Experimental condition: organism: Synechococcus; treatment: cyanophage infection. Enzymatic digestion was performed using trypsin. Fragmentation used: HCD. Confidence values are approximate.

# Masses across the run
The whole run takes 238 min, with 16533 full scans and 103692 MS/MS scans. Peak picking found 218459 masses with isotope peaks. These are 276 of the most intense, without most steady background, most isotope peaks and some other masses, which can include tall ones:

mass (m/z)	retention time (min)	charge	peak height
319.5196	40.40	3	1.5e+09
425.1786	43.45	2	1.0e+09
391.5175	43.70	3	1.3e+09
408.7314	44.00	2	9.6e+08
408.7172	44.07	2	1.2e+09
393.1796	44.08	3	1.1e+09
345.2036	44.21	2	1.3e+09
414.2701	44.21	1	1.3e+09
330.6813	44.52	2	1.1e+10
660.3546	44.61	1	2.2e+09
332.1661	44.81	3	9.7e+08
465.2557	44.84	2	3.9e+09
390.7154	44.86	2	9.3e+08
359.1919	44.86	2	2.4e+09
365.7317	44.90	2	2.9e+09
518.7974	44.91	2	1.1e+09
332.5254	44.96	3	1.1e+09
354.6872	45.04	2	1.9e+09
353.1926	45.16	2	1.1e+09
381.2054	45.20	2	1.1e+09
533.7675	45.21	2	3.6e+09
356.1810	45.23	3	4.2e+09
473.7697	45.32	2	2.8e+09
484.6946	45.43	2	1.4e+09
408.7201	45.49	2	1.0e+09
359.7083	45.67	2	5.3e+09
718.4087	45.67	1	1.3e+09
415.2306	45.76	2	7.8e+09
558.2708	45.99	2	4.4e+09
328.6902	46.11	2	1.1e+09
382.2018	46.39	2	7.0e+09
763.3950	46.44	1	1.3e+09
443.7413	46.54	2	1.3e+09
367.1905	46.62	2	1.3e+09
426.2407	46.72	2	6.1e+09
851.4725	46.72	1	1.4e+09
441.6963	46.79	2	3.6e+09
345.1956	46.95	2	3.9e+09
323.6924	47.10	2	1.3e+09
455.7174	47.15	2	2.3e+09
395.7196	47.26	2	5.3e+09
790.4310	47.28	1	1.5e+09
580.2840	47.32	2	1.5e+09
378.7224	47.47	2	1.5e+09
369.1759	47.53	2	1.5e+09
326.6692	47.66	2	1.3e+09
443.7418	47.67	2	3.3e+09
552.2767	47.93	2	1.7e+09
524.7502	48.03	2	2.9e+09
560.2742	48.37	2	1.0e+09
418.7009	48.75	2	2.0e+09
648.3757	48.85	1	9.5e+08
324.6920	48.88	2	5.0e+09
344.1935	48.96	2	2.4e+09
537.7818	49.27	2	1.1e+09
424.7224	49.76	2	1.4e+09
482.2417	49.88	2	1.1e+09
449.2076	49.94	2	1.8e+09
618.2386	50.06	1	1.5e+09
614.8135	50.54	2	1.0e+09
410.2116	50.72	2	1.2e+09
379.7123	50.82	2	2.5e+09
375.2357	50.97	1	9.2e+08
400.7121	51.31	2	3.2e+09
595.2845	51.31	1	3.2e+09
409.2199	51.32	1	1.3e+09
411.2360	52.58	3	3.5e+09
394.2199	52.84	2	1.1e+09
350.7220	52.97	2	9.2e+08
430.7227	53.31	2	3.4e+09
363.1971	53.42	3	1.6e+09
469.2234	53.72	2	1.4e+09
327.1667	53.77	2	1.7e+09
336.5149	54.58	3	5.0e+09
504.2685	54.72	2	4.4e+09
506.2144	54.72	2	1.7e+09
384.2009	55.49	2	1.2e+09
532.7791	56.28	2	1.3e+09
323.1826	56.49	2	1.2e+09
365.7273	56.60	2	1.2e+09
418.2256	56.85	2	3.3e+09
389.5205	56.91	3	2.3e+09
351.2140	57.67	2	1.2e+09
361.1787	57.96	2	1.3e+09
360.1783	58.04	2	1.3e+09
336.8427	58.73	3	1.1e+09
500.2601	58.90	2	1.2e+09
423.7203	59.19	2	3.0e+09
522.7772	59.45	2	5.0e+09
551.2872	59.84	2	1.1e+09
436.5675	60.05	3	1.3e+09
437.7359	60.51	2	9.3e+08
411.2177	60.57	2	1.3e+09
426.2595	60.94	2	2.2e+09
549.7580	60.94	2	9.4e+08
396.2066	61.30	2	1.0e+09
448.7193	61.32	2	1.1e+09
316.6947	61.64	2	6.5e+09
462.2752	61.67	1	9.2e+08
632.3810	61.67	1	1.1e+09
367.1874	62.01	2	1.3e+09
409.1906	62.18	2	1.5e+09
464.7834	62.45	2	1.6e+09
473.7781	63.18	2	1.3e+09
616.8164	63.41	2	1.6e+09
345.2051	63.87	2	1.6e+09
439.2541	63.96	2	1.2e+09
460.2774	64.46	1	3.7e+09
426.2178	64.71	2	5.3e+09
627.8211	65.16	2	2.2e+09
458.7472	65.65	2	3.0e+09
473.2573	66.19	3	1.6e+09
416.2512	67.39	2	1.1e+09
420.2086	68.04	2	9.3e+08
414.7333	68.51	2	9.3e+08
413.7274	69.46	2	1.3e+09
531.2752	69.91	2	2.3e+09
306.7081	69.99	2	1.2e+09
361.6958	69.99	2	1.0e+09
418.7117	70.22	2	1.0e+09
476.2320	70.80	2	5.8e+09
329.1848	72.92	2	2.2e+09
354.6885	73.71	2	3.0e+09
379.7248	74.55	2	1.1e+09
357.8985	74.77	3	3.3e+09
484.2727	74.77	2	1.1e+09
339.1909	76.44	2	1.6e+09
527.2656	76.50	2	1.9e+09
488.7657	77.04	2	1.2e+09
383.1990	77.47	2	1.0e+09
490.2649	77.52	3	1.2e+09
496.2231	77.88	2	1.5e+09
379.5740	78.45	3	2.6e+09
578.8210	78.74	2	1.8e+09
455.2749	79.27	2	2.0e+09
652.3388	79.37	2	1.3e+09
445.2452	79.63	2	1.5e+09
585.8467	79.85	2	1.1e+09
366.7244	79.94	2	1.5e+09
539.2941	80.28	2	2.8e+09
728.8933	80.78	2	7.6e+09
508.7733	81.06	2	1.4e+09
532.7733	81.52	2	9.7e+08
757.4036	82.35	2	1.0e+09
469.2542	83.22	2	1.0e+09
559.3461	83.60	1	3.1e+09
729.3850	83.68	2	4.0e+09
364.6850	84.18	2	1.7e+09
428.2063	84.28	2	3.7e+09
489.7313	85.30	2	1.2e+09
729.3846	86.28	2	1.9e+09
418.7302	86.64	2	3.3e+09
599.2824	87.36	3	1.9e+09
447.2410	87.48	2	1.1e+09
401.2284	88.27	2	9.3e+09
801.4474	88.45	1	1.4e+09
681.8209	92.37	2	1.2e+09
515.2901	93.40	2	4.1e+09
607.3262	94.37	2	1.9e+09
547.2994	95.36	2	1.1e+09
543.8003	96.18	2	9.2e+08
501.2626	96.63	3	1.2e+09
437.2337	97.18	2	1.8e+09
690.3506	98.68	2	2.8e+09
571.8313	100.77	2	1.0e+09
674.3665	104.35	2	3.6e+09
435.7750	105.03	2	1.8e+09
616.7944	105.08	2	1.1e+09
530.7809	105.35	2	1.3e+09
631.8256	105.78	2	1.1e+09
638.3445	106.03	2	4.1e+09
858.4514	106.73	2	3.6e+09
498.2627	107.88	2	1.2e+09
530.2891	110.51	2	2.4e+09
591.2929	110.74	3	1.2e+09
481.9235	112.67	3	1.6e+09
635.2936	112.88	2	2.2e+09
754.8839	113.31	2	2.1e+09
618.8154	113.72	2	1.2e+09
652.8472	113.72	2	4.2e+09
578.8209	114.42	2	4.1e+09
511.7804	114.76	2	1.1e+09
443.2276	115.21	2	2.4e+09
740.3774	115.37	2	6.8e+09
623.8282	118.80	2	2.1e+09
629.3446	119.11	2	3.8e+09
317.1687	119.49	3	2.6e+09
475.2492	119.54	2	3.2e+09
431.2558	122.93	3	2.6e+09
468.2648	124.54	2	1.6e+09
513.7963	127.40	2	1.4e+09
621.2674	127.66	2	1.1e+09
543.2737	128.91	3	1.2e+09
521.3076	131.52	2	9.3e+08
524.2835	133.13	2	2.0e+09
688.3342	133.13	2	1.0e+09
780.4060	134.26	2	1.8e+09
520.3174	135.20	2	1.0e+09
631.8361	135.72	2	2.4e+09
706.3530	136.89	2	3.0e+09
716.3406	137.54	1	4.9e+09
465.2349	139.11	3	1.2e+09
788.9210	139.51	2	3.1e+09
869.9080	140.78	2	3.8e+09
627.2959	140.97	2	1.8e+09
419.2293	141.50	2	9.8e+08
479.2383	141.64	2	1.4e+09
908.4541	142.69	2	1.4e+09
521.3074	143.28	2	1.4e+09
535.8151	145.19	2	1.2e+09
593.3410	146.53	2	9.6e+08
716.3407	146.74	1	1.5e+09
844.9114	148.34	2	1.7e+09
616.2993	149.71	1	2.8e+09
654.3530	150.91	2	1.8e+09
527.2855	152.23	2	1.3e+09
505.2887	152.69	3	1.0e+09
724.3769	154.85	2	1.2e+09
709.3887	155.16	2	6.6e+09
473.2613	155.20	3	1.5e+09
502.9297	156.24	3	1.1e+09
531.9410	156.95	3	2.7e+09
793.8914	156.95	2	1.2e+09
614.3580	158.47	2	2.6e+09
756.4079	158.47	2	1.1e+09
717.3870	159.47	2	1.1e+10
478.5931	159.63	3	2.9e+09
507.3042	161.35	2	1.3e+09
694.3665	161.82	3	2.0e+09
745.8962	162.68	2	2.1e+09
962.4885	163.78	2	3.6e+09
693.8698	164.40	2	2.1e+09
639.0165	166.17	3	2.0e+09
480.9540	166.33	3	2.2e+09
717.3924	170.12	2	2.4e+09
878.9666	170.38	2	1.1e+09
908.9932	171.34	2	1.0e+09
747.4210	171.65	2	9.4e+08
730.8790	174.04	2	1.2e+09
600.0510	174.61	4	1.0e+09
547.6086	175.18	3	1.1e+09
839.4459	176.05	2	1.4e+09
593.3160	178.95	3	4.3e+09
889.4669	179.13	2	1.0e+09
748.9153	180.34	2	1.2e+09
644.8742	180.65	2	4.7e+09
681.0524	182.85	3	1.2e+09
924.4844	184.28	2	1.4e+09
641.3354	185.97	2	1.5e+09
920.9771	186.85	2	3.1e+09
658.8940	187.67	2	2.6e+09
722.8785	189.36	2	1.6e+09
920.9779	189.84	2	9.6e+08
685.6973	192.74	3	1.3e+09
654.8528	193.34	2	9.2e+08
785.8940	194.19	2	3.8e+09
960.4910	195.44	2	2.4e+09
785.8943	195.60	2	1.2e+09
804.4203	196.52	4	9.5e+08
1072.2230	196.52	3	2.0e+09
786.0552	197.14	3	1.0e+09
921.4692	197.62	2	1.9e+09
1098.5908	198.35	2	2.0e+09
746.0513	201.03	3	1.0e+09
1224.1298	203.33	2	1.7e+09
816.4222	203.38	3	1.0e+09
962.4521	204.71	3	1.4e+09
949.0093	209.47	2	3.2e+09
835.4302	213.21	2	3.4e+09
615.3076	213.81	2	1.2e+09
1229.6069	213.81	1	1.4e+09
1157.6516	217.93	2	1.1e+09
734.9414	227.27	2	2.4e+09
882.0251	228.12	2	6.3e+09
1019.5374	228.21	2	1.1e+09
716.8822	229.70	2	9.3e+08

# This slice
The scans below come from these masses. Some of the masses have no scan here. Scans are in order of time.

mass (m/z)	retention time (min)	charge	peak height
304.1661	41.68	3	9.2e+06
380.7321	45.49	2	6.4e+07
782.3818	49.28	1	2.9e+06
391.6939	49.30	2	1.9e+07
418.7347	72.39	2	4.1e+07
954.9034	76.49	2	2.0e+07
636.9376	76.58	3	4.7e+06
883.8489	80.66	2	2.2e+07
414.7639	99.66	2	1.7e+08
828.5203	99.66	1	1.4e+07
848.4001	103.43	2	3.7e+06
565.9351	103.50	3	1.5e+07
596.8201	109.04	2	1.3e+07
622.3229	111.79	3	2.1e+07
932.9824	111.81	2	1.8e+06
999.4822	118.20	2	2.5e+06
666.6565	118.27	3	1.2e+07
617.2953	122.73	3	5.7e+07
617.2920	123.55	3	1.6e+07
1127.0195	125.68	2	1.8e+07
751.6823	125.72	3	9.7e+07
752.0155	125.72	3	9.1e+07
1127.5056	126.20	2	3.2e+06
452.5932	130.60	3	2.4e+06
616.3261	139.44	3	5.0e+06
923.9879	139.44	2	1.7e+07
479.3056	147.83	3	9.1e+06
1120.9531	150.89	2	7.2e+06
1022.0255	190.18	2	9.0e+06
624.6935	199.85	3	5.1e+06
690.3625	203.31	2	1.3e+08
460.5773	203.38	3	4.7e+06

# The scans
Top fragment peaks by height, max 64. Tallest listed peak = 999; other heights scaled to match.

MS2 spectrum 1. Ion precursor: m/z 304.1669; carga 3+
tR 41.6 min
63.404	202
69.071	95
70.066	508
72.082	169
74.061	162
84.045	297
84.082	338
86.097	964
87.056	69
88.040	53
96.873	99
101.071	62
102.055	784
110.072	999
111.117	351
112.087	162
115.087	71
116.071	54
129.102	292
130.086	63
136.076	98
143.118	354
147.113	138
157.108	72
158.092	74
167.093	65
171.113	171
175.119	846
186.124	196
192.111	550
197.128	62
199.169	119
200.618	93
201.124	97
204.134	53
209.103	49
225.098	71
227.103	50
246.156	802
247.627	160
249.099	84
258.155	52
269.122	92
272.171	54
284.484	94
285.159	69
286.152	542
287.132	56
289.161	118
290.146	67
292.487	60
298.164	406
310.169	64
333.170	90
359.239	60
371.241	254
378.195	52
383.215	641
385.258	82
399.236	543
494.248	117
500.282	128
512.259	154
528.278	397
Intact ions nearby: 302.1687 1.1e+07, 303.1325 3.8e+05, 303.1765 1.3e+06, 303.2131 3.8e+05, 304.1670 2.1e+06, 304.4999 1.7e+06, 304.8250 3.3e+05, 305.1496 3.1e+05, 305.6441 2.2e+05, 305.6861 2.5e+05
What it could be: {"REIEHAR": "99%"}
Annotated peaks: 84.045: imm(E-H2O), 86.097: imm(L/I), 102.055: imm(E), 110.072: imm(H), 112.087: imm(R-NH3), 157.108: y1-H2O, 158.092: y1-NH3, 175.119: y1, 192.111: y3²⁺, 209.103: int HA, 246.156: y2, 247.627: y4-H2O²⁺, 258.155: a2, 269.122: b2-NH3, 286.152: b2, 298.164: parent-H2O³⁺, 333.170: b5²⁺, 371.241: a3, 383.215: y3, 399.236: b3, 494.248: y4-H2O, 500.282: a4, 512.259: y4, 528.278: b4

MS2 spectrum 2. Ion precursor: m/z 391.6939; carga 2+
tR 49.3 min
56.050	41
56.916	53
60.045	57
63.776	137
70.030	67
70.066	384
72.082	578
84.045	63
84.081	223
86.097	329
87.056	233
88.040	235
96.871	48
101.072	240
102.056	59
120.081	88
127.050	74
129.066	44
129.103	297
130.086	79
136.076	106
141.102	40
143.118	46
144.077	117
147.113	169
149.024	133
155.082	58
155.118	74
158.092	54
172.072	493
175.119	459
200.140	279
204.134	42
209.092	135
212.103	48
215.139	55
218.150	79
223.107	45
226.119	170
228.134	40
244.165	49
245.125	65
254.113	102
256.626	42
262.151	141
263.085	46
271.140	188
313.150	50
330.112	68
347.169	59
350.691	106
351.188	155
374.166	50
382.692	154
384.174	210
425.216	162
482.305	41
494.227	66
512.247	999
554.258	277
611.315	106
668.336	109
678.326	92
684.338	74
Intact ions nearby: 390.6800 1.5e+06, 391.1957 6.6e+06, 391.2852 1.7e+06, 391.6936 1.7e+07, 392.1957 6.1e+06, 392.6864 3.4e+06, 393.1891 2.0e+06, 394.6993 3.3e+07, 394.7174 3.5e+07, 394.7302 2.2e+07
What it could be: {"NGVSYSR": "99%"}
Annotated peaks: 60.045: imm(S), 72.082: imm(V), 87.056: a1, 136.076: imm(Y), 144.077: a2, 158.092: y1-NH3, 172.072: b2, 175.119: y1, 245.125: y2-NH3, 254.113: b3-NH3, 256.626: y4²⁺, 262.151: y2, 271.140: b3, 382.692: parent-H2O²⁺, 425.216: y3, 512.247: y4, 611.315: y5, 668.336: y6

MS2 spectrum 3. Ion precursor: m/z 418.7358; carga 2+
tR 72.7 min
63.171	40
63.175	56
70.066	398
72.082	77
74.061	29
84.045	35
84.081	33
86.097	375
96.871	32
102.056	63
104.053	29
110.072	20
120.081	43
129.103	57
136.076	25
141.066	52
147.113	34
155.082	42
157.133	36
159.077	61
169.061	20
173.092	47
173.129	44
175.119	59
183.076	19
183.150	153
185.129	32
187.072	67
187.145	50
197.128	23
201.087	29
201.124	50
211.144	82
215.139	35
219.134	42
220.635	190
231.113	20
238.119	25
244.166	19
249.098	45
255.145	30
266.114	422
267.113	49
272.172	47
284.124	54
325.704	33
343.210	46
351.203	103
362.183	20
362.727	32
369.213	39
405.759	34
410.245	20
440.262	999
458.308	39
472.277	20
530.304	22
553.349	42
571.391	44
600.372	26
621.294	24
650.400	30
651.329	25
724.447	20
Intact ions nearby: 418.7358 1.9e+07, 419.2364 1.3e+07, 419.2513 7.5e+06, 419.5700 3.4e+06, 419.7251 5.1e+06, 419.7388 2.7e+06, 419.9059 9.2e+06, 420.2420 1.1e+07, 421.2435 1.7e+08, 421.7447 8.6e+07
What it could be: {"EGPLPAPR": "99%"}
Annotated peaks: 70.066: imm(P), 84.045: imm(E-H2O), 86.097: imm(L/I), 102.056: a1, 155.082: int GP, 159.077: a2, 169.061: b2-H2O, 175.119: y1, 183.150: int PL-CO, 187.072: b2, 211.144: int PL, 220.635: y4²⁺, 255.145: y2-NH3, 266.114: b3-H2O, 272.172: y2, 284.124: b3, 325.704: y6²⁺, 343.210: y3, 440.262: y4, 553.349: y5, 650.400: y6

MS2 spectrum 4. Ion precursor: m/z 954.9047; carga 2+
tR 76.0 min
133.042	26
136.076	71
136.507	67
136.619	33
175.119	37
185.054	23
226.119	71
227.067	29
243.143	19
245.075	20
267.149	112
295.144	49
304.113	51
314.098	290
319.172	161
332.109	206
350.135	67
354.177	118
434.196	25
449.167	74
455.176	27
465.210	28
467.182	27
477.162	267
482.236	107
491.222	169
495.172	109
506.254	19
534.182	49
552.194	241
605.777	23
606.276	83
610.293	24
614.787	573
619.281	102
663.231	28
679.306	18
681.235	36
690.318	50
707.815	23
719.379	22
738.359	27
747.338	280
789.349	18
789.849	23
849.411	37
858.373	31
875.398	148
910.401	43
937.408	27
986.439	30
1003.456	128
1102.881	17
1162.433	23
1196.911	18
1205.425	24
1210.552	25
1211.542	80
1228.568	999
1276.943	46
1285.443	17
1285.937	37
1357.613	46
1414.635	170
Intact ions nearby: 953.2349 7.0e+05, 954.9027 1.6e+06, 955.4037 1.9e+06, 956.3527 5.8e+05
What it could be: {"(ac)-SDSYGEPQQQGAQGDGSR": "99%"}
Annotated peaks: 136.076: imm(Y), 175.119: y1, 226.119: int PQ, 227.067: b2-H2O, 245.075: b2, 304.113: a3, 314.098: b3-H2O, 319.172: y3, 332.109: b3, 350.135: int YGE, 354.177: int PQQ, 434.196: y4, 477.162: b4-H2O, 482.236: int PQQQ, 491.222: y5, 495.172: b4, 534.182: b5-H2O, 552.194: b5, 605.777: y12-H2O²⁺, 606.276: y12-NH3²⁺, 610.293: int PQQQGA, 614.787: y12²⁺, 619.281: y6, 663.231: b6-H2O, 679.306: y13²⁺, 681.235: b6, 690.318: y7, 707.815: y14²⁺, 747.338: y8, 789.349: y15²⁺, 789.849: y15²⁺+i, 858.373: y9-NH3, 875.398: y9, 1003.456: y10, 1210.552: y12-H2O, 1211.542: y12-NH3, 1228.568: y12, 1357.613: y13, 1414.635: y14

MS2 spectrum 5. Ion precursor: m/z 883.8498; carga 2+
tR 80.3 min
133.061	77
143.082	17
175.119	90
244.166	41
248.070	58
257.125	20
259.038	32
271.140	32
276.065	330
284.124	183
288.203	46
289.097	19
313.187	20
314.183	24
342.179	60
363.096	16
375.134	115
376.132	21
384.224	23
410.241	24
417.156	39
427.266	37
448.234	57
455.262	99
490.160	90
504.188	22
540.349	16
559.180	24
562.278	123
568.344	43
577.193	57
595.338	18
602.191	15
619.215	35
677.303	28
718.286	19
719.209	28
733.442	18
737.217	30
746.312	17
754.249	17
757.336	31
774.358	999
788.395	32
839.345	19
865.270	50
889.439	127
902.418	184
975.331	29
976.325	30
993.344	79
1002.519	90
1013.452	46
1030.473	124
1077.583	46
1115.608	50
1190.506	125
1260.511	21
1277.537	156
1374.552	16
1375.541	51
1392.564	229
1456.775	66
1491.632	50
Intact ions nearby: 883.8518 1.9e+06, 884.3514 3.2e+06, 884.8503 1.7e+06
What it could be: {"DC(cam)VDSC(cam)QQPDNC(cam)LR": "99%"}
Annotated peaks: 175.119: y1, 248.070: a2, 257.125: int QQ, 276.065: b2, 288.203: y2, 289.097: int C(cam)Q, 363.096: int DSC(cam), 375.134: b3, 417.156: int C(cam)QQ, 448.234: y3, 490.160: b4, 504.188: int SC(cam)QQ, 559.180: b5-H2O, 562.278: y4, 577.193: b5, 677.303: y5, 719.209: b6-H2O, 737.217: b6, 757.336: y6-NH3, 774.358: y6, 902.418: y7, 975.331: b8-H2O, 993.344: b8, 1013.452: y8-NH3, 1030.473: y8, 1190.506: y9, 1260.511: y10-NH3, 1277.537: y10, 1374.552: y11-H2O, 1375.541: y11-NH3, 1392.564: y11, 1491.632: y12

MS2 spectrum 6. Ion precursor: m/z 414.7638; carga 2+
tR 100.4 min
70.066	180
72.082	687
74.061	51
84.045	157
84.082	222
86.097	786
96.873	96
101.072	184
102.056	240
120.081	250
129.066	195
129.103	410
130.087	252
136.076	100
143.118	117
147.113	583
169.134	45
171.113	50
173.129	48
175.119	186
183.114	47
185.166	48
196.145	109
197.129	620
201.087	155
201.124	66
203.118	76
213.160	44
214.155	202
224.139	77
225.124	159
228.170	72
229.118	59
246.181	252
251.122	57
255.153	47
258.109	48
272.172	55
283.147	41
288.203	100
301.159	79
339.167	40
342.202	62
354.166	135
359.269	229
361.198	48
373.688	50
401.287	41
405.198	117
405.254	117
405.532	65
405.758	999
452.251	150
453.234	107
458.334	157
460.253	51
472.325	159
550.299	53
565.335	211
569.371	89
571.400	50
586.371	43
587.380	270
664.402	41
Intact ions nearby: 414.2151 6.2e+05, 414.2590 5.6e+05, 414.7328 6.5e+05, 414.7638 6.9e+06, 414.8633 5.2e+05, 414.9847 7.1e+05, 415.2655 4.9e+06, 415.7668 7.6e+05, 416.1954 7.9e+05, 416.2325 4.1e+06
What it could be: {"QIEVLVK": "99%"}
Annotated peaks: 72.082: imm(V), 84.045: imm(E-H2O), 84.082: imm(K-NH3), 86.097: imm(L/I), 101.072: a1, 102.056: imm(E), 129.103: y1-H2O, 130.087: y1-NH3, 147.113: y1, 185.166: int VL-CO, 201.124: int EV-CO, 213.160: int VL, 214.155: a2, 224.139: b2-H2O, 225.124: b2-NH3, 228.170: y2-H2O, 229.118: int EV, 246.181: y2, 342.202: int IEV, 354.166: b3-NH3, 359.269: y3, 405.758: parent-H2O²⁺, 452.251: b4-H2O, 453.234: b4-NH3, 458.334: y4, 565.335: b5-H2O, 569.371: y5-H2O, 587.380: y5, 664.402: b6-H2O

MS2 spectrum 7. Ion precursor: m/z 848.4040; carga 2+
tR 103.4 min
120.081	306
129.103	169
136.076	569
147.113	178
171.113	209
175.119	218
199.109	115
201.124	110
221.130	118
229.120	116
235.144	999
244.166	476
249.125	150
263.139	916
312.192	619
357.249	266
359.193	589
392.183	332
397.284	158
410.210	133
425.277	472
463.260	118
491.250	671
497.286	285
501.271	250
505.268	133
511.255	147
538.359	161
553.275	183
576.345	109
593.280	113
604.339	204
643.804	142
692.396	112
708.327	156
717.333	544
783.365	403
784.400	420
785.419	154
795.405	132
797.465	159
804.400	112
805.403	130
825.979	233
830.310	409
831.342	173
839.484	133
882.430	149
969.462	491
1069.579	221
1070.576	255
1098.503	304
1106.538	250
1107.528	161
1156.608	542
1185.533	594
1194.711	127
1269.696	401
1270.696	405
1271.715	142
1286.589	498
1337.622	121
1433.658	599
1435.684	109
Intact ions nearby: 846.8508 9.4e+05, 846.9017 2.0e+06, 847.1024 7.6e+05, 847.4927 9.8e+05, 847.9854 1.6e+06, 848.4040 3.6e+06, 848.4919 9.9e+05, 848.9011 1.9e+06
What it could be: {"YVFTSESVTEGHPDK": "90%"}
Annotated peaks: 120.081: imm(F), 129.103: y1-H2O, 136.076: imm(Y), 147.113: y1, 201.124: int VT, 221.130: int FT-CO, 235.144: a2, 249.125: int FT, 263.139: b2, 359.193: y3, 392.183: y7²⁺, 410.210: b3, 511.255: b4, 553.275: y5, 593.280: y11²⁺, 643.804: y12²⁺, 708.327: y13-H2O²⁺, 717.333: y13²⁺, 783.365: y7, 882.430: y8, 969.462: y9, 1098.503: y10, 1185.533: y11, 1286.589: y12, 1337.622: b12, 1433.658: y13
Probable co-eluting peptide: TPLIISGQVQRPQEK (2+), giving 199.109: b2, 312.192: b3, 425.277: b4, 501.271: y4, 538.359: b5, 1069.579: y9, 1156.608: y10, 1269.696: y11

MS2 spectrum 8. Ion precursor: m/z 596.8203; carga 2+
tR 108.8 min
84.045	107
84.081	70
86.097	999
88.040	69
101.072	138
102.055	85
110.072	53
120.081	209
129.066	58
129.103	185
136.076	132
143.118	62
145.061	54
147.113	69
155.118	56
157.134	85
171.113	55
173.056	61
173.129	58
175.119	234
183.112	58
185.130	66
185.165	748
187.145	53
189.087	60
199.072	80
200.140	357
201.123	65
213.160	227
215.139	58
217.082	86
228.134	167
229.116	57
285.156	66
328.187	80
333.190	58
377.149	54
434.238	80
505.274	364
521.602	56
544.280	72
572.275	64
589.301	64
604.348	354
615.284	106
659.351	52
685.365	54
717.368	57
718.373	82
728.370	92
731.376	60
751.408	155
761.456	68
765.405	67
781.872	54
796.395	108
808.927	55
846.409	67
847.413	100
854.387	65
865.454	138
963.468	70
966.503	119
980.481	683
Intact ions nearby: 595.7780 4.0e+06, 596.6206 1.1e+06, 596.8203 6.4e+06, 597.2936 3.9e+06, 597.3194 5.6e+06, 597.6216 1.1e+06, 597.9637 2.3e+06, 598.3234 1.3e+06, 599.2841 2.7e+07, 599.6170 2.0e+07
What it could be: {"VIDNFVATSAR": "99%"}
Annotated peaks: 86.097: imm(L/I), 88.040: imm(D), 120.081: imm(F), 143.118: int VA-CO, 171.113: int VA, 175.119: y1, 185.165: a2, 189.087: int TS, 201.123: int ID-CO, 213.160: b2, 229.116: int ID, 328.187: b3, 333.190: y3, 377.149: int DNF, 434.238: y4, 505.274: y5, 572.275: b5-NH3, 589.301: b5, 604.348: y6, 751.408: y7, 865.454: y8, 980.481: y9

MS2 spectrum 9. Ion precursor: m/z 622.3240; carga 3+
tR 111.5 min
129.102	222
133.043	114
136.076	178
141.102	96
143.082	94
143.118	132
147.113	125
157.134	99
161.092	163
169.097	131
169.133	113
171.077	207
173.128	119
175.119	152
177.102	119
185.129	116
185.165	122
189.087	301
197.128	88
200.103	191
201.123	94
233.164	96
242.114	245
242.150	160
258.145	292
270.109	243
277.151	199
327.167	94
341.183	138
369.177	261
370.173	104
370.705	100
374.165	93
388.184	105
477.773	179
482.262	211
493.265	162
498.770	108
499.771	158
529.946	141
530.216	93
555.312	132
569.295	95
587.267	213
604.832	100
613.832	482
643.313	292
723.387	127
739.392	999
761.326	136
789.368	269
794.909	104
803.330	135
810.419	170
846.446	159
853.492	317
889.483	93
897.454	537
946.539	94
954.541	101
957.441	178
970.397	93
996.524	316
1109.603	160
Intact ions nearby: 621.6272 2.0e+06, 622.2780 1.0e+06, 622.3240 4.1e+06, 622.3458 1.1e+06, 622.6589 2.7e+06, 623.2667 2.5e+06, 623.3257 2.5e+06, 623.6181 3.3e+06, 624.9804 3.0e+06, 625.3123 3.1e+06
What it could be: {"STAQPGDVLVSSGPHGLSR": "99%"}
Annotated peaks: 161.092: a2, 171.077: b2-H2O, 175.119: y1, 189.087: b2, 242.114: b3-H2O, 258.145: int GLS, 270.109: int PGD, 369.177: int PGDV, 370.173: b4-H2O, 388.184: b4, 482.262: int PGDVL, 498.770: y10²⁺, 555.312: y11²⁺, 604.832: y12²⁺, 723.387: y7, 739.392: y15²⁺, 794.909: y16-NH3²⁺, 810.419: y8, 897.454: y9, 996.524: y10, 1109.603: y11

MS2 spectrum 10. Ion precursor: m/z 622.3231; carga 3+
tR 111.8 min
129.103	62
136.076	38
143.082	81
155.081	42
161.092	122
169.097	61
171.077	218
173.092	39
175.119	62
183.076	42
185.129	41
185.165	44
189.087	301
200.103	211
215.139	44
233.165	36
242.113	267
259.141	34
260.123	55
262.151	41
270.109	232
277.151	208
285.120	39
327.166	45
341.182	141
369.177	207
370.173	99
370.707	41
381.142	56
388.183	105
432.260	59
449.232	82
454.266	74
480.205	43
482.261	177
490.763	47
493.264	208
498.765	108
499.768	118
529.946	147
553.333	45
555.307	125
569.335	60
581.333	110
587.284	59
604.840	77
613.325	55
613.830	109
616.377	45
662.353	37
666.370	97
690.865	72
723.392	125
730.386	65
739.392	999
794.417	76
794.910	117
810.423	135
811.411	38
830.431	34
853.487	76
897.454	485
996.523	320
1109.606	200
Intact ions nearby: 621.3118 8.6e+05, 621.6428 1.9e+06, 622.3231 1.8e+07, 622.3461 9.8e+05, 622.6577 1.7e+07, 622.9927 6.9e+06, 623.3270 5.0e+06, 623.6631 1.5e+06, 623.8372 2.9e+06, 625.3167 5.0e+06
Same precursor as scan 9 and at about the same time. The peaks in common include scan 9's y8, y9, y10, y10²⁺, y11, y11²⁺, y12²⁺ and y15²⁺.
What it could be: {"STAQPGDVLVSSGPHGLSR": "99%"}
Annotated peaks: 155.081: int PG, 161.092: a2, 171.077: b2-H2O, 173.092: int TA, 175.119: y1, 189.087: b2, 200.103: int AQ, 242.113: b3-H2O, 260.123: b3, 262.151: y2, 270.109: int PGD, 369.177: int PGDV, 370.173: b4-H2O, 388.183: b4, 432.260: y4, 449.232: y9²⁺, 482.261: int PGDVL, 498.765: y10²⁺, 555.307: y11²⁺, 581.333: int PGDVLV, 604.840: y12²⁺, 662.353: y13²⁺, 666.370: y6, 690.865: y14²⁺, 723.392: y7, 730.386: y15-H2O²⁺, 739.392: y15²⁺, 794.417: y16-H2O²⁺, 794.910: y16-NH3²⁺, 810.423: y8, 830.431: y17-NH3²⁺, 897.454: y9, 996.523: y10, 1109.606: y11

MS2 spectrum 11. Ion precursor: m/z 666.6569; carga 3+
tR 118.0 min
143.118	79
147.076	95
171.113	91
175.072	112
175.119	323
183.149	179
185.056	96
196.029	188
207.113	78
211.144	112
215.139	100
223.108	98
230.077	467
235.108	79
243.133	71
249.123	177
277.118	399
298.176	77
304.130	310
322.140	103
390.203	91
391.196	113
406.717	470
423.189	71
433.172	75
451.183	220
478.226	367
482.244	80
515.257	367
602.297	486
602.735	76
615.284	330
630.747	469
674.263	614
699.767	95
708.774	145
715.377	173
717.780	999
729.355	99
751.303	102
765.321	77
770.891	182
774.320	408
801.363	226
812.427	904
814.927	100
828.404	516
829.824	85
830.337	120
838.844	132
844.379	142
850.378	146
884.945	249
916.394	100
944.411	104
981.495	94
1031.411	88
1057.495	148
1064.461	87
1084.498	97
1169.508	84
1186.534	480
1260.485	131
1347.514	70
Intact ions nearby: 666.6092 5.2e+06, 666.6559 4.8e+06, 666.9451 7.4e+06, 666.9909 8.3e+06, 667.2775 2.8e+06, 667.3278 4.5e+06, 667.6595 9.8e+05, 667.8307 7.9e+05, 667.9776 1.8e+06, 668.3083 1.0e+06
What it could be: {"DNLDADRGSLEPLSPQDR": "99%"}
Annotated peaks: 175.119: y1, 230.077: b2, 298.176: int PLS, 406.717: y7²⁺, 515.257: y4, 715.377: y6, 770.891: y14²⁺, 812.427: y7, 828.404: y15²⁺, 884.945: y16²⁺, 944.411: b9, 1057.495: b10, 1169.508: b11-NH3, 1186.534: b11
Probable co-eluting peptide: SSFELSSGGDDDWHSSER (3+), giving 175.072: b2, 322.140: b3, 391.196: y3, 451.183: b4, 478.226: y4, 615.284: y5, 801.363: y6, 916.394: y7, 1260.485: y11, 1347.514: y12

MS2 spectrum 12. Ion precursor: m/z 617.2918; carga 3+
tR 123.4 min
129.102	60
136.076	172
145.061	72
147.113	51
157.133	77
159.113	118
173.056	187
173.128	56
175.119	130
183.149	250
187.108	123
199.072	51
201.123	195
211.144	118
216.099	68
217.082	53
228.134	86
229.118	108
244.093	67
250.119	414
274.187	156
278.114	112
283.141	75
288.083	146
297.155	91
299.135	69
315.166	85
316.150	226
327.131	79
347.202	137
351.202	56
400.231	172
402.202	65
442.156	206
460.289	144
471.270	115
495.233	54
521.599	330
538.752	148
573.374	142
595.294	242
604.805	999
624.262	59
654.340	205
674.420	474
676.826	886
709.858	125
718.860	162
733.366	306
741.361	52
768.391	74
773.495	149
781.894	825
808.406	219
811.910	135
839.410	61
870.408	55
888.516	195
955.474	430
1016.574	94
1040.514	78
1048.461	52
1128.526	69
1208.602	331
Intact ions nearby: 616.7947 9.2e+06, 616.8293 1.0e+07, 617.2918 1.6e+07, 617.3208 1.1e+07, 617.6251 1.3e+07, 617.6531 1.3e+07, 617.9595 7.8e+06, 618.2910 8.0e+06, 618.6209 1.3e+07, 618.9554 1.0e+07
What it could be: {"DGDPIYLSADREDEVR": "99%"}
Annotated peaks: 136.076: imm(Y), 145.061: a2, 173.056: b2, 175.119: y1, 274.187: y2, 288.083: b3, 402.202: y6²⁺, 495.233: y8²⁺, 521.599: y13³⁺, 538.752: y9²⁺, 595.294: y10²⁺, 676.826: y11²⁺, 733.366: y12²⁺, 781.894: y13²⁺, 839.410: y14²⁺

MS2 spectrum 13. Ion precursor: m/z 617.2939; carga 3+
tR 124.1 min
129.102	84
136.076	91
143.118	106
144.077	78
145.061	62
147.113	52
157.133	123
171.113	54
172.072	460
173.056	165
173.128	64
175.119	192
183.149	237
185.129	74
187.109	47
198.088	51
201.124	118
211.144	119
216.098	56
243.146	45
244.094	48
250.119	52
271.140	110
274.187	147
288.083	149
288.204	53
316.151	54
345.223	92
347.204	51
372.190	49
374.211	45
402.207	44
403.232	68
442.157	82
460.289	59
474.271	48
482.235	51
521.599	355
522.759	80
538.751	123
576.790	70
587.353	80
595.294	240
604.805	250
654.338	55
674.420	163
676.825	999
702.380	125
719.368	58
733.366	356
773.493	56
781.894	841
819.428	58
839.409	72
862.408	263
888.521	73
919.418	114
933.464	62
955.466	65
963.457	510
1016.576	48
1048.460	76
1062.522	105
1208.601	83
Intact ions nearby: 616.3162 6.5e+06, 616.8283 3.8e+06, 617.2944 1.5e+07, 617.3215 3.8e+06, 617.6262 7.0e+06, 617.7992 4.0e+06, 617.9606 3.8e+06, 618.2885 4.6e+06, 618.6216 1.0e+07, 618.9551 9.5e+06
The same precursor as scan 12. The peaks in common include scan 12's y6²⁺, y9²⁺, y10²⁺, y11²⁺, y12²⁺, y13²⁺, y13³⁺ and y14²⁺.
What it could be: {"DGDPIYLSADREDEVR": "99%"}
Annotated peaks: 136.076: imm(Y), 145.061: a2, 173.056: b2, 173.128: int LS-CO, 175.119: y1, 183.149: int PI-CO, 201.124: int LS, 211.144: int PI, 274.187: y2, 288.083: b3, 374.211: int PIY, 402.207: y6²⁺, 403.232: y3, 521.599: y13³⁺, 538.751: y9²⁺, 595.294: y10²⁺, 676.825: y11²⁺, 733.366: y12²⁺, 781.894: y13²⁺, 839.409: y14²⁺

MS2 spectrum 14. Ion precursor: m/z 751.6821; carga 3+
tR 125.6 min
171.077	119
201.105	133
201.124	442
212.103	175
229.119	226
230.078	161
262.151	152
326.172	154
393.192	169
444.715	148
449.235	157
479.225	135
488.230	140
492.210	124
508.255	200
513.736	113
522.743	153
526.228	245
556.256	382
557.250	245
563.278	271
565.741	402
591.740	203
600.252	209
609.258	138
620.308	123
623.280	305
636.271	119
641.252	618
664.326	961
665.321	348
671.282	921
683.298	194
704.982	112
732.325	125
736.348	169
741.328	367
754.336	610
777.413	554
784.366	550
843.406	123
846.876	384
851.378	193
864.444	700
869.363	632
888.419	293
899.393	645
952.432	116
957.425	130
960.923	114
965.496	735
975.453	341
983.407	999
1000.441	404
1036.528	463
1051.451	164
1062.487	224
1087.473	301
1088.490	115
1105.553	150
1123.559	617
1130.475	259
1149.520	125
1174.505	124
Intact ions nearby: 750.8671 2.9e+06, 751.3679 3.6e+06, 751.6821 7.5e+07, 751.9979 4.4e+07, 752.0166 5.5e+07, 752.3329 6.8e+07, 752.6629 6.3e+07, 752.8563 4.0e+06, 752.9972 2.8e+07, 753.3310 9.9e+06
What it could be: {"HTDATDIDNFSATSITNNSTK": "99%"}
Annotated peaks: 201.124: int SI, 229.119: int DI, 230.078: int DN, 449.235: y4, 492.210: b9²⁺, 526.228: b5, 563.278: y5, 565.741: b10²⁺, 600.252: b11-H2O²⁺, 609.258: b11²⁺, 641.252: b6, 664.326: y6, 754.336: b7, 777.413: y7, 864.444: y8, 869.363: b8, 965.496: y9, 983.407: b9, 1036.528: y10, 1105.553: y11-H2O, 1123.559: y11, 1130.475: b10

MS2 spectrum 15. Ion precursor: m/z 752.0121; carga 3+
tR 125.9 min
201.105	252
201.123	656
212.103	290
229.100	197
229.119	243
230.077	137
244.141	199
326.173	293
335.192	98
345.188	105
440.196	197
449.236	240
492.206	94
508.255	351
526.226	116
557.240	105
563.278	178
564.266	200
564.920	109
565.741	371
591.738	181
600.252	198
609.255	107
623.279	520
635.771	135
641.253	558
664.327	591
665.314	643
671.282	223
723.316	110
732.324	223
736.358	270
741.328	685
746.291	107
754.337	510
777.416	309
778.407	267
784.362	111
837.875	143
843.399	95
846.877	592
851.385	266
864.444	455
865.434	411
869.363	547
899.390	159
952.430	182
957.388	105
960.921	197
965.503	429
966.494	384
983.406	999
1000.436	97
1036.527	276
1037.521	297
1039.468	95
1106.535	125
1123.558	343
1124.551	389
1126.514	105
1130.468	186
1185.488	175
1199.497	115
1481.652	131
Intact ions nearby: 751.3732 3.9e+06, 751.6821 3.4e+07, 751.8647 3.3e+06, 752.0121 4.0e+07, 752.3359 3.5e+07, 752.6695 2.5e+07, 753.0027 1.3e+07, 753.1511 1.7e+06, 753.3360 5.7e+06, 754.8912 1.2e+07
What it could be: {"HTDATDIDNFSATSITNNSTK selected as M+1": "85%"}
Annotated peaks: 335.192: y3, 449.236: y4, 492.206: b9²⁺, 526.226: b5, 563.278: y5, 565.741: b10²⁺, 600.252: b11-H2O²⁺, 609.255: b11²⁺, 635.771: b12-H2O²⁺, 641.253: b6, 664.327: y6, 754.337: b7, 777.416: y7, 864.444: y8, 869.363: b8, 983.406: b9, 1036.527: y10, 1106.535: y11-NH3, 1123.558: y11, 1130.468: b10, 1199.497: b11-H2O

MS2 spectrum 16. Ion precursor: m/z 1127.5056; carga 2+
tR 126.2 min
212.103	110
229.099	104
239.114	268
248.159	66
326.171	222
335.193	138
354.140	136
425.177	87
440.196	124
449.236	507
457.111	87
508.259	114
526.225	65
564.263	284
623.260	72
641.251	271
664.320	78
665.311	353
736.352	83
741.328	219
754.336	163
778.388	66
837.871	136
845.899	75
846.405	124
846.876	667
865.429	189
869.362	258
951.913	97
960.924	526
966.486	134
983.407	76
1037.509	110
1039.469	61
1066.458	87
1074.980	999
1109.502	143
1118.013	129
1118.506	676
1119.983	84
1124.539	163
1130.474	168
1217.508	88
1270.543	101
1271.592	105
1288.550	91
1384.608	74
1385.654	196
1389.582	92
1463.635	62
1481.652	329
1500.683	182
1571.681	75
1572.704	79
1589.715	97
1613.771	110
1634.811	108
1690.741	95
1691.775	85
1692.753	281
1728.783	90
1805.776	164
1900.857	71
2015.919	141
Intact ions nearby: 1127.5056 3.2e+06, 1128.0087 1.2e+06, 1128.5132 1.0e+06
Against scan 14, the neutral mass is about 0.97 Da heavier. The peaks in common include that scan's b5, b6, b7, b8, b9, b10 and y4. Moved by the same mass: scan 14's y5 to 564.263, y6 to 665.311, y7 to 778.388, y8 to 865.429, y9 to 966.486.
What it could be: {"HTDATDIDNFSATSITN(deam)NSTK": "98%"}
Annotated peaks: 239.114: b2, 248.159: y2, 335.193: y3, 354.140: b3, 425.177: b4, 449.236: y4, 526.225: b5, 564.263: y5, 641.251: b6, 665.311: y6, 754.336: b7, 778.388: y7, 865.429: y8, 869.362: b8, 951.913: b18-NH3²⁺, 966.486: y9, 983.407: b9, 1037.509: y10, 1118.506: parent-H2O²⁺, 1124.539: y11, 1130.474: b10, 1217.508: b11, 1270.543: b12-H2O, 1271.592: y12, 1288.550: b12, 1385.654: y13, 1389.582: b13, 1500.683: y14, 1571.681: b15-H2O, 1572.704: b15-NH3, 1589.715: b15, 1613.771: y15, 1690.741: b16, 1728.783: y16, 1805.776: b17, 1900.857: y18, 2015.919: y19

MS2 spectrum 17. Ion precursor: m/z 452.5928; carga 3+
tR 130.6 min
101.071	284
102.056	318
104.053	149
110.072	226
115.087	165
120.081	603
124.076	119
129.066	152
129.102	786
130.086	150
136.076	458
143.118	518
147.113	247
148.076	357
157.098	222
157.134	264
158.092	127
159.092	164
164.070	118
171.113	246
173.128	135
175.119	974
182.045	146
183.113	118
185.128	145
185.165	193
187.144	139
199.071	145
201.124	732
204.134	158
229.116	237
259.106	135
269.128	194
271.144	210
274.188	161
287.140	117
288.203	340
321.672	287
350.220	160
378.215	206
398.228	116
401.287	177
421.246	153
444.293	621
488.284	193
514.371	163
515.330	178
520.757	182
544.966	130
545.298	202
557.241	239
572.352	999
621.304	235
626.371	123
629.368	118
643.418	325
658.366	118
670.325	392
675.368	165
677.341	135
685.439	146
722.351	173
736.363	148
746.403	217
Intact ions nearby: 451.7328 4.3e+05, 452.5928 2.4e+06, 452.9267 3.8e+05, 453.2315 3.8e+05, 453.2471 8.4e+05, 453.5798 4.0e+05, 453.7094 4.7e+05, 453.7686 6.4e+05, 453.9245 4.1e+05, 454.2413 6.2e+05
What it could be: {"AANHYLLGAGLVR selected as M+1": "99%"}
Annotated peaks: 110.072: imm(H), 115.087: a2, 136.076: imm(Y), 158.092: y1-NH3, 175.119: y1, 274.188: y2, 444.293: y4, 515.330: y5, 572.352: y6, 670.325: b6, 685.439: y7

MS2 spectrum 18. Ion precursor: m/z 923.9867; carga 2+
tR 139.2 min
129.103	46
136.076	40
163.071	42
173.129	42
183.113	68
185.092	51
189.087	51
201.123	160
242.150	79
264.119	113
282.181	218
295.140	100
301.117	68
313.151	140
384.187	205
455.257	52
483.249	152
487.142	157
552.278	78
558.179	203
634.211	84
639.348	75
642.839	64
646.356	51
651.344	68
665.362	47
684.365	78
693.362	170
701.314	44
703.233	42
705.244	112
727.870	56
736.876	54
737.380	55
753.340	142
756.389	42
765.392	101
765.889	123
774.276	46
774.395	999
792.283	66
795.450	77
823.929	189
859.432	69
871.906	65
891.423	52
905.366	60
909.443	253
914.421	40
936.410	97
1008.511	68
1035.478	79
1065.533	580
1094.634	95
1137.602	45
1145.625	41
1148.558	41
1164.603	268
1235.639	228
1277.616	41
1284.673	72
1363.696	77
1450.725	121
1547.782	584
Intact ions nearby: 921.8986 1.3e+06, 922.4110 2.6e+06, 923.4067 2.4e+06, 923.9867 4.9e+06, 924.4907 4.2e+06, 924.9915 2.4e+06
What it could be: {"ISVPSQAVGVRPSASFTSG": "99%"}
Annotated peaks: 163.071: y2, 173.129: a2, 183.113: b2-H2O, 185.092: int PS, 189.087: int TS, 201.123: b2, 264.119: y3, 282.181: b3-H2O, 295.140: int PSQ-H2O, 313.151: int PSQ, 384.187: int PSQA, 665.362: b7-H2O, 753.340: y8, 765.392: y16-H2O²⁺, 765.889: y16-NH3²⁺, 774.395: y16²⁺, 823.929: y17²⁺, 909.443: y9, 1008.511: y10, 1065.533: y11, 1094.634: b11, 1164.603: y12, 1235.639: y13, 1363.696: y14, 1450.725: y15, 1547.782: y16

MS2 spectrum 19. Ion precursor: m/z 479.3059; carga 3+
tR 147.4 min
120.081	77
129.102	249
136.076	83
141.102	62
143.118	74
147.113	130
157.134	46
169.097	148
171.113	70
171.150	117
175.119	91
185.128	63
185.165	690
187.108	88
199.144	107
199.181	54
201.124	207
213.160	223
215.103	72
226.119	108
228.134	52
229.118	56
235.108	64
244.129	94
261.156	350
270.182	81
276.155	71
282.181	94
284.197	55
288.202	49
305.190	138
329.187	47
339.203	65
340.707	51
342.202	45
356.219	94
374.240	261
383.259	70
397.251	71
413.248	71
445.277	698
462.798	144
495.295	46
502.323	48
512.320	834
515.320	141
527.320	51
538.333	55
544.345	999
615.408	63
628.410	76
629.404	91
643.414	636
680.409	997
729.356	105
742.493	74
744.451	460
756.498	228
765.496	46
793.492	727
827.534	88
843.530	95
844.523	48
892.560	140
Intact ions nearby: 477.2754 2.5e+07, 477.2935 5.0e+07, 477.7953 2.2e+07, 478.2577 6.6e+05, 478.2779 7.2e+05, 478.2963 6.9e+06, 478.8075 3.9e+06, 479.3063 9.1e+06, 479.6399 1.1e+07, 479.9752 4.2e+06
What it could be: {"KQVGVPALVVALNK": "99%"}
Annotated peaks: 120.081: b2-H2O²⁺, 129.102: y1-H2O, 141.102: int PA-CO, 143.118: int VA-CO, 147.113: y1, 157.134: int AL-CO, 169.097: int PA, 171.113: int VA, 171.150: int VV-CO, 185.128: int AL, 185.165: int LV-CO, 199.144: int VV, 213.160: int LV, 228.134: int QV, 244.129: y2-NH3, 261.156: y2, 270.182: int VVA, 282.181: int PAL, 284.197: int ALV, 305.190: b6²⁺, 339.203: b3-NH3, 340.707: b7²⁺, 374.240: y3, 397.251: b8²⁺, 413.248: b4, 445.277: y4, 462.798: y9²⁺, 495.295: b5-NH3, 512.320: b5, 527.320: y5-NH3, 544.345: y5, 643.414: y6, 680.409: b7, 756.498: y7, 765.496: a8, 793.492: b8, 827.534: y8, 892.560: b9

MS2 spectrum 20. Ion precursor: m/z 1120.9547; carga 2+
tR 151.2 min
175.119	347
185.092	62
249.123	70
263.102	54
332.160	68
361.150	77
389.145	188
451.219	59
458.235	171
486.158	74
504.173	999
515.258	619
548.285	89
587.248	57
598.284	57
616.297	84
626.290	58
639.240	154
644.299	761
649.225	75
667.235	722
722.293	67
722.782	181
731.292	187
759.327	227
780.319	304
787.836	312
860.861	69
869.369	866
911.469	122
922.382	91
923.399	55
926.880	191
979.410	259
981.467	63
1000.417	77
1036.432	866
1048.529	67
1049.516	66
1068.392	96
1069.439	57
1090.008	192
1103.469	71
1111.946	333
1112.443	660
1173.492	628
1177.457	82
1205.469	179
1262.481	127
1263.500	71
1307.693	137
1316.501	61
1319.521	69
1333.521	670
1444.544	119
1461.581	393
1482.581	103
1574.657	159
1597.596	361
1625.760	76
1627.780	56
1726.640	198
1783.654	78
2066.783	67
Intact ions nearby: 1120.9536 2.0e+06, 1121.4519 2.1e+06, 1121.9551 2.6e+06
What it could be: {"SN(-nh3)GFDYLQC(cam)HGGYDEGPGER": "70%"}
Annotated peaks: 175.119: y1, 263.102: int FD, 361.150: a4, 389.145: b4, 458.235: y4, 486.158: b5-H2O, 504.173: b5, 515.258: y5, 587.248: y11²⁺, 626.290: y6-H2O, 639.240: a6, 644.299: y6, 649.225: b6-H2O, 667.235: b6, 722.293: y13-H2O²⁺, 722.782: y13-NH3²⁺, 731.292: y13²⁺, 759.327: y7, 780.319: b7, 787.836: y14²⁺, 860.861: y15-NH3²⁺, 869.369: y15²⁺, 922.382: y8, 926.880: y16²⁺, 979.410: y9, 1000.417: y17²⁺, 1036.432: y10, 1111.946: parent-H2O²⁺, 1112.443: parent-NH3²⁺, 1173.492: y11, 1205.469: b10, 1262.481: b11, 1316.501: y12-NH3, 1319.521: b12, 1333.521: y12, 1444.544: y13-NH3, 1461.581: y13, 1482.581: b13, 1574.657: y14, 1597.596: b14, 1726.640: b15, 1783.654: b16, 2066.783: b19

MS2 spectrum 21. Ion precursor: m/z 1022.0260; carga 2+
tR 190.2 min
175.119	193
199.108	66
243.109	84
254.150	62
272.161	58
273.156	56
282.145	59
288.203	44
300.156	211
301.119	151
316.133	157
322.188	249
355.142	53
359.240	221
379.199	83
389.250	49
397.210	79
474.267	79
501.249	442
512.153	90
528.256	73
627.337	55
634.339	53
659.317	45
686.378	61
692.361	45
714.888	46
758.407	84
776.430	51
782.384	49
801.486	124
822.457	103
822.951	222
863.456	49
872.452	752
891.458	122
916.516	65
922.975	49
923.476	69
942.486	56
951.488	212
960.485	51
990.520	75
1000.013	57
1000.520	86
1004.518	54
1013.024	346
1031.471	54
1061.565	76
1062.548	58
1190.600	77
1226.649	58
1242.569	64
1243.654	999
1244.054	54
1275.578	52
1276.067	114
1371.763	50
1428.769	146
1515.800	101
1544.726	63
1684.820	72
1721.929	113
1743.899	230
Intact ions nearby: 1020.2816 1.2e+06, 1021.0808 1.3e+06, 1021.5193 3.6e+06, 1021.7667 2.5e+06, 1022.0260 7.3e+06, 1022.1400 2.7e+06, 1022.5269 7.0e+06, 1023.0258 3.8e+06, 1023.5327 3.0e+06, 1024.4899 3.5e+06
What it could be: {"(ac)-VGTPMSGKPTEDTLIDALR": "99%"}
Annotated peaks: 175.119: y1, 199.108: b2, 272.161: a3, 273.156: int SGK, 282.145: b3-H2O, 288.203: y2, 300.156: b3, 316.133: int PMS, 359.240: y3, 379.199: b4-H2O, 397.210: b4, 474.267: y4, 501.249: int PMSGK, 686.378: y12²⁺, 714.888: y13²⁺, 758.407: y14²⁺, 782.384: b8-H2O, 801.486: y7, 872.452: y16²⁺, 916.516: y8, 922.975: y17²⁺, 923.476: y17²⁺+i, 942.486: y18-H2O²⁺, 951.488: y18²⁺, 1013.024: parent-H2O²⁺, 1242.569: b12, 1243.654: y11, 1371.763: y12, 1428.769: y13, 1515.800: y14, 1684.820: b16, 1743.899: y16

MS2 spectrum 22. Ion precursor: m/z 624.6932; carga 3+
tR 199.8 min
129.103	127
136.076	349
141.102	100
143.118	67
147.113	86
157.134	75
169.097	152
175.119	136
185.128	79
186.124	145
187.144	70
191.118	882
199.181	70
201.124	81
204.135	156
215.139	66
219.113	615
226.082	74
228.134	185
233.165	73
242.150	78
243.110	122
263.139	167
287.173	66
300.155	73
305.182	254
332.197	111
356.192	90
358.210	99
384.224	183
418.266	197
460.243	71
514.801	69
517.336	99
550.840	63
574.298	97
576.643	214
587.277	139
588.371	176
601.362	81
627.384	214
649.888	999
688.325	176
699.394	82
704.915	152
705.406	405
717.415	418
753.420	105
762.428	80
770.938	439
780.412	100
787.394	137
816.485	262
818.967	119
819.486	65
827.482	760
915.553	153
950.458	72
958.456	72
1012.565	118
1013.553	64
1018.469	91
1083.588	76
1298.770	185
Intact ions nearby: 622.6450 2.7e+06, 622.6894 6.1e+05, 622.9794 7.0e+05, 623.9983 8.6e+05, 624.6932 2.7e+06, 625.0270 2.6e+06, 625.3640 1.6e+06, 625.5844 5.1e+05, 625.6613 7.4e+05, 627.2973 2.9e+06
What it could be: {"AFLNQPTK(cam)VVEAVLTGK": "90%"}
Annotated peaks: 129.103: y1-H2O, 147.113: y1, 186.124: y2-H2O, 187.144: int LT-CO, 191.118: a2, 201.124: y4-NH3²⁺, 204.135: y2, 215.139: int LT, 219.113: b2, 228.134: int LN, 243.110: int NQ, 287.173: y3-H2O, 300.155: int VEA, 305.182: y3, 332.197: b3, 356.192: int LNQ, 384.224: int PTK(cam), 418.266: y4, 517.336: y5, 550.840: y10²⁺, 574.298: b5, 588.371: y6, 601.362: y11²⁺, 649.888: y12²⁺, 704.915: y13-H2O²⁺, 705.406: y13-NH3²⁺, 717.415: y7, 762.428: y14-NH3²⁺, 770.938: y14²⁺, 816.485: y8, 818.967: y15-NH3²⁺, 827.482: y15²⁺, 915.553: y9, 1298.770: y12

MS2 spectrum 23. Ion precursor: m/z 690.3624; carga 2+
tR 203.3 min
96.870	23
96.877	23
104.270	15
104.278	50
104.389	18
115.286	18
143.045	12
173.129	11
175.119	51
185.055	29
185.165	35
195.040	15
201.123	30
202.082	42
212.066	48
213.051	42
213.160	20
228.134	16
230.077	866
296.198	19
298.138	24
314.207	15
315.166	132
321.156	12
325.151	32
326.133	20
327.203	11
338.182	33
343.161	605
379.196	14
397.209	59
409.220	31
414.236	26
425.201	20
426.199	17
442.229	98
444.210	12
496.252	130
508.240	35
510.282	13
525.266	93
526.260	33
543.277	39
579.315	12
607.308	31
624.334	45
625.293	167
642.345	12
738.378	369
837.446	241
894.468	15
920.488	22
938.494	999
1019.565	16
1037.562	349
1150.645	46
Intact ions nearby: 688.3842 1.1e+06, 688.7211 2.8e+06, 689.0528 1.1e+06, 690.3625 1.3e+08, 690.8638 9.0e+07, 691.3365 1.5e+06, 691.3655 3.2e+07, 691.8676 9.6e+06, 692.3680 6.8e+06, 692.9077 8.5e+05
What it could be: {"DNLVTVIESAYR": "99%"}
Annotated peaks: 173.129: int VT-CO, 175.119: y1, 185.165: int LV-CO, 201.123: int VT, 202.082: a2, 212.066: b2-H2O, 213.051: b2-NH3, 213.160: int LV, 228.134: int NL, 230.077: b2, 296.198: int LVT-H2O, 314.207: int LVT, 315.166: a3, 321.156: y2-NH3, 325.151: b3-H2O, 326.133: b3-NH3, 327.203: int NLV, 338.182: y2, 343.161: b3, 409.220: y3, 414.236: a4, 425.201: b4-NH3, 442.229: b4, 496.252: y4, 510.282: y9-H2O²⁺, 525.266: b5-H2O, 543.277: b5, 624.334: b6-H2O, 625.293: y5, 642.345: b6, 738.378: y6, 837.446: y7, 920.488: y8-H2O, 938.494: y8, 1037.562: y9, 1150.645: y10

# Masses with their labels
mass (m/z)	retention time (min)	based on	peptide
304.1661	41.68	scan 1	REIEHAR
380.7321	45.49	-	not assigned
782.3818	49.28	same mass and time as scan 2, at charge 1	NGVSYSR
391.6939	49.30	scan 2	NGVSYSR
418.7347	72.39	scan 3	EGPLPAPR
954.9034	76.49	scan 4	(ac)-SDSYGEPQQQGAQGDGSR
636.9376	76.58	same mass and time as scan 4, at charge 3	(ac)-SDSYGEPQQQGAQGDGSR
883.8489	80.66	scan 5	DC(cam)VDSC(cam)QQPDNC(cam)LR
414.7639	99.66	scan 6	QIEVLVK
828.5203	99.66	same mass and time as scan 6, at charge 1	QIEVLVK
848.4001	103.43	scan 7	YVFTSESVTEGHPDK
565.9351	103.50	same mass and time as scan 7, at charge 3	YVFTSESVTEGHPDK
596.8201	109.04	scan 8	VIDNFVATSAR
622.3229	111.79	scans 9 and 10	STAQPGDVLVSSGPHGLSR
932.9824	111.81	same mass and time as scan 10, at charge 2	STAQPGDVLVSSGPHGLSR
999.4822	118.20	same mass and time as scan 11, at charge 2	DNLDADRGSLEPLSPQDR
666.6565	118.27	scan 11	DNLDADRGSLEPLSPQDR
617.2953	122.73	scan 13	DGDPIYLSADREDEVR
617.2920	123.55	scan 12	DGDPIYLSADREDEVR
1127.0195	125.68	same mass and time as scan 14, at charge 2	HTDATDIDNFSATSITNNSTK
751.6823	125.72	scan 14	HTDATDIDNFSATSITNNSTK
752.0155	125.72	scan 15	HTDATDIDNFSATSITNNSTK selected as M+1
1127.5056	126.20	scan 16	HTDATDIDNFSATSITN(deam)NSTK
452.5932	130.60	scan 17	AANHYLLGAGLVR selected as M+1
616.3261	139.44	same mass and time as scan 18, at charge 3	ISVPSQAVGVRPSASFTSG
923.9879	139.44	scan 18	ISVPSQAVGVRPSASFTSG
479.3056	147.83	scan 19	KQVGVPALVVALNK
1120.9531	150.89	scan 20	SN(-nh3)GFDYLQC(cam)HGGYDEGPGER (uncertain)
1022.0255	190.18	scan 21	(ac)-VGTPMSGKPTEDTLIDALR
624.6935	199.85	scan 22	AFLNQPTK(cam)VVEAVLTGK
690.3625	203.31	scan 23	DNLVTVIESAYR
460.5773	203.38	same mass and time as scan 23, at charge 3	DNLVTVIESAYR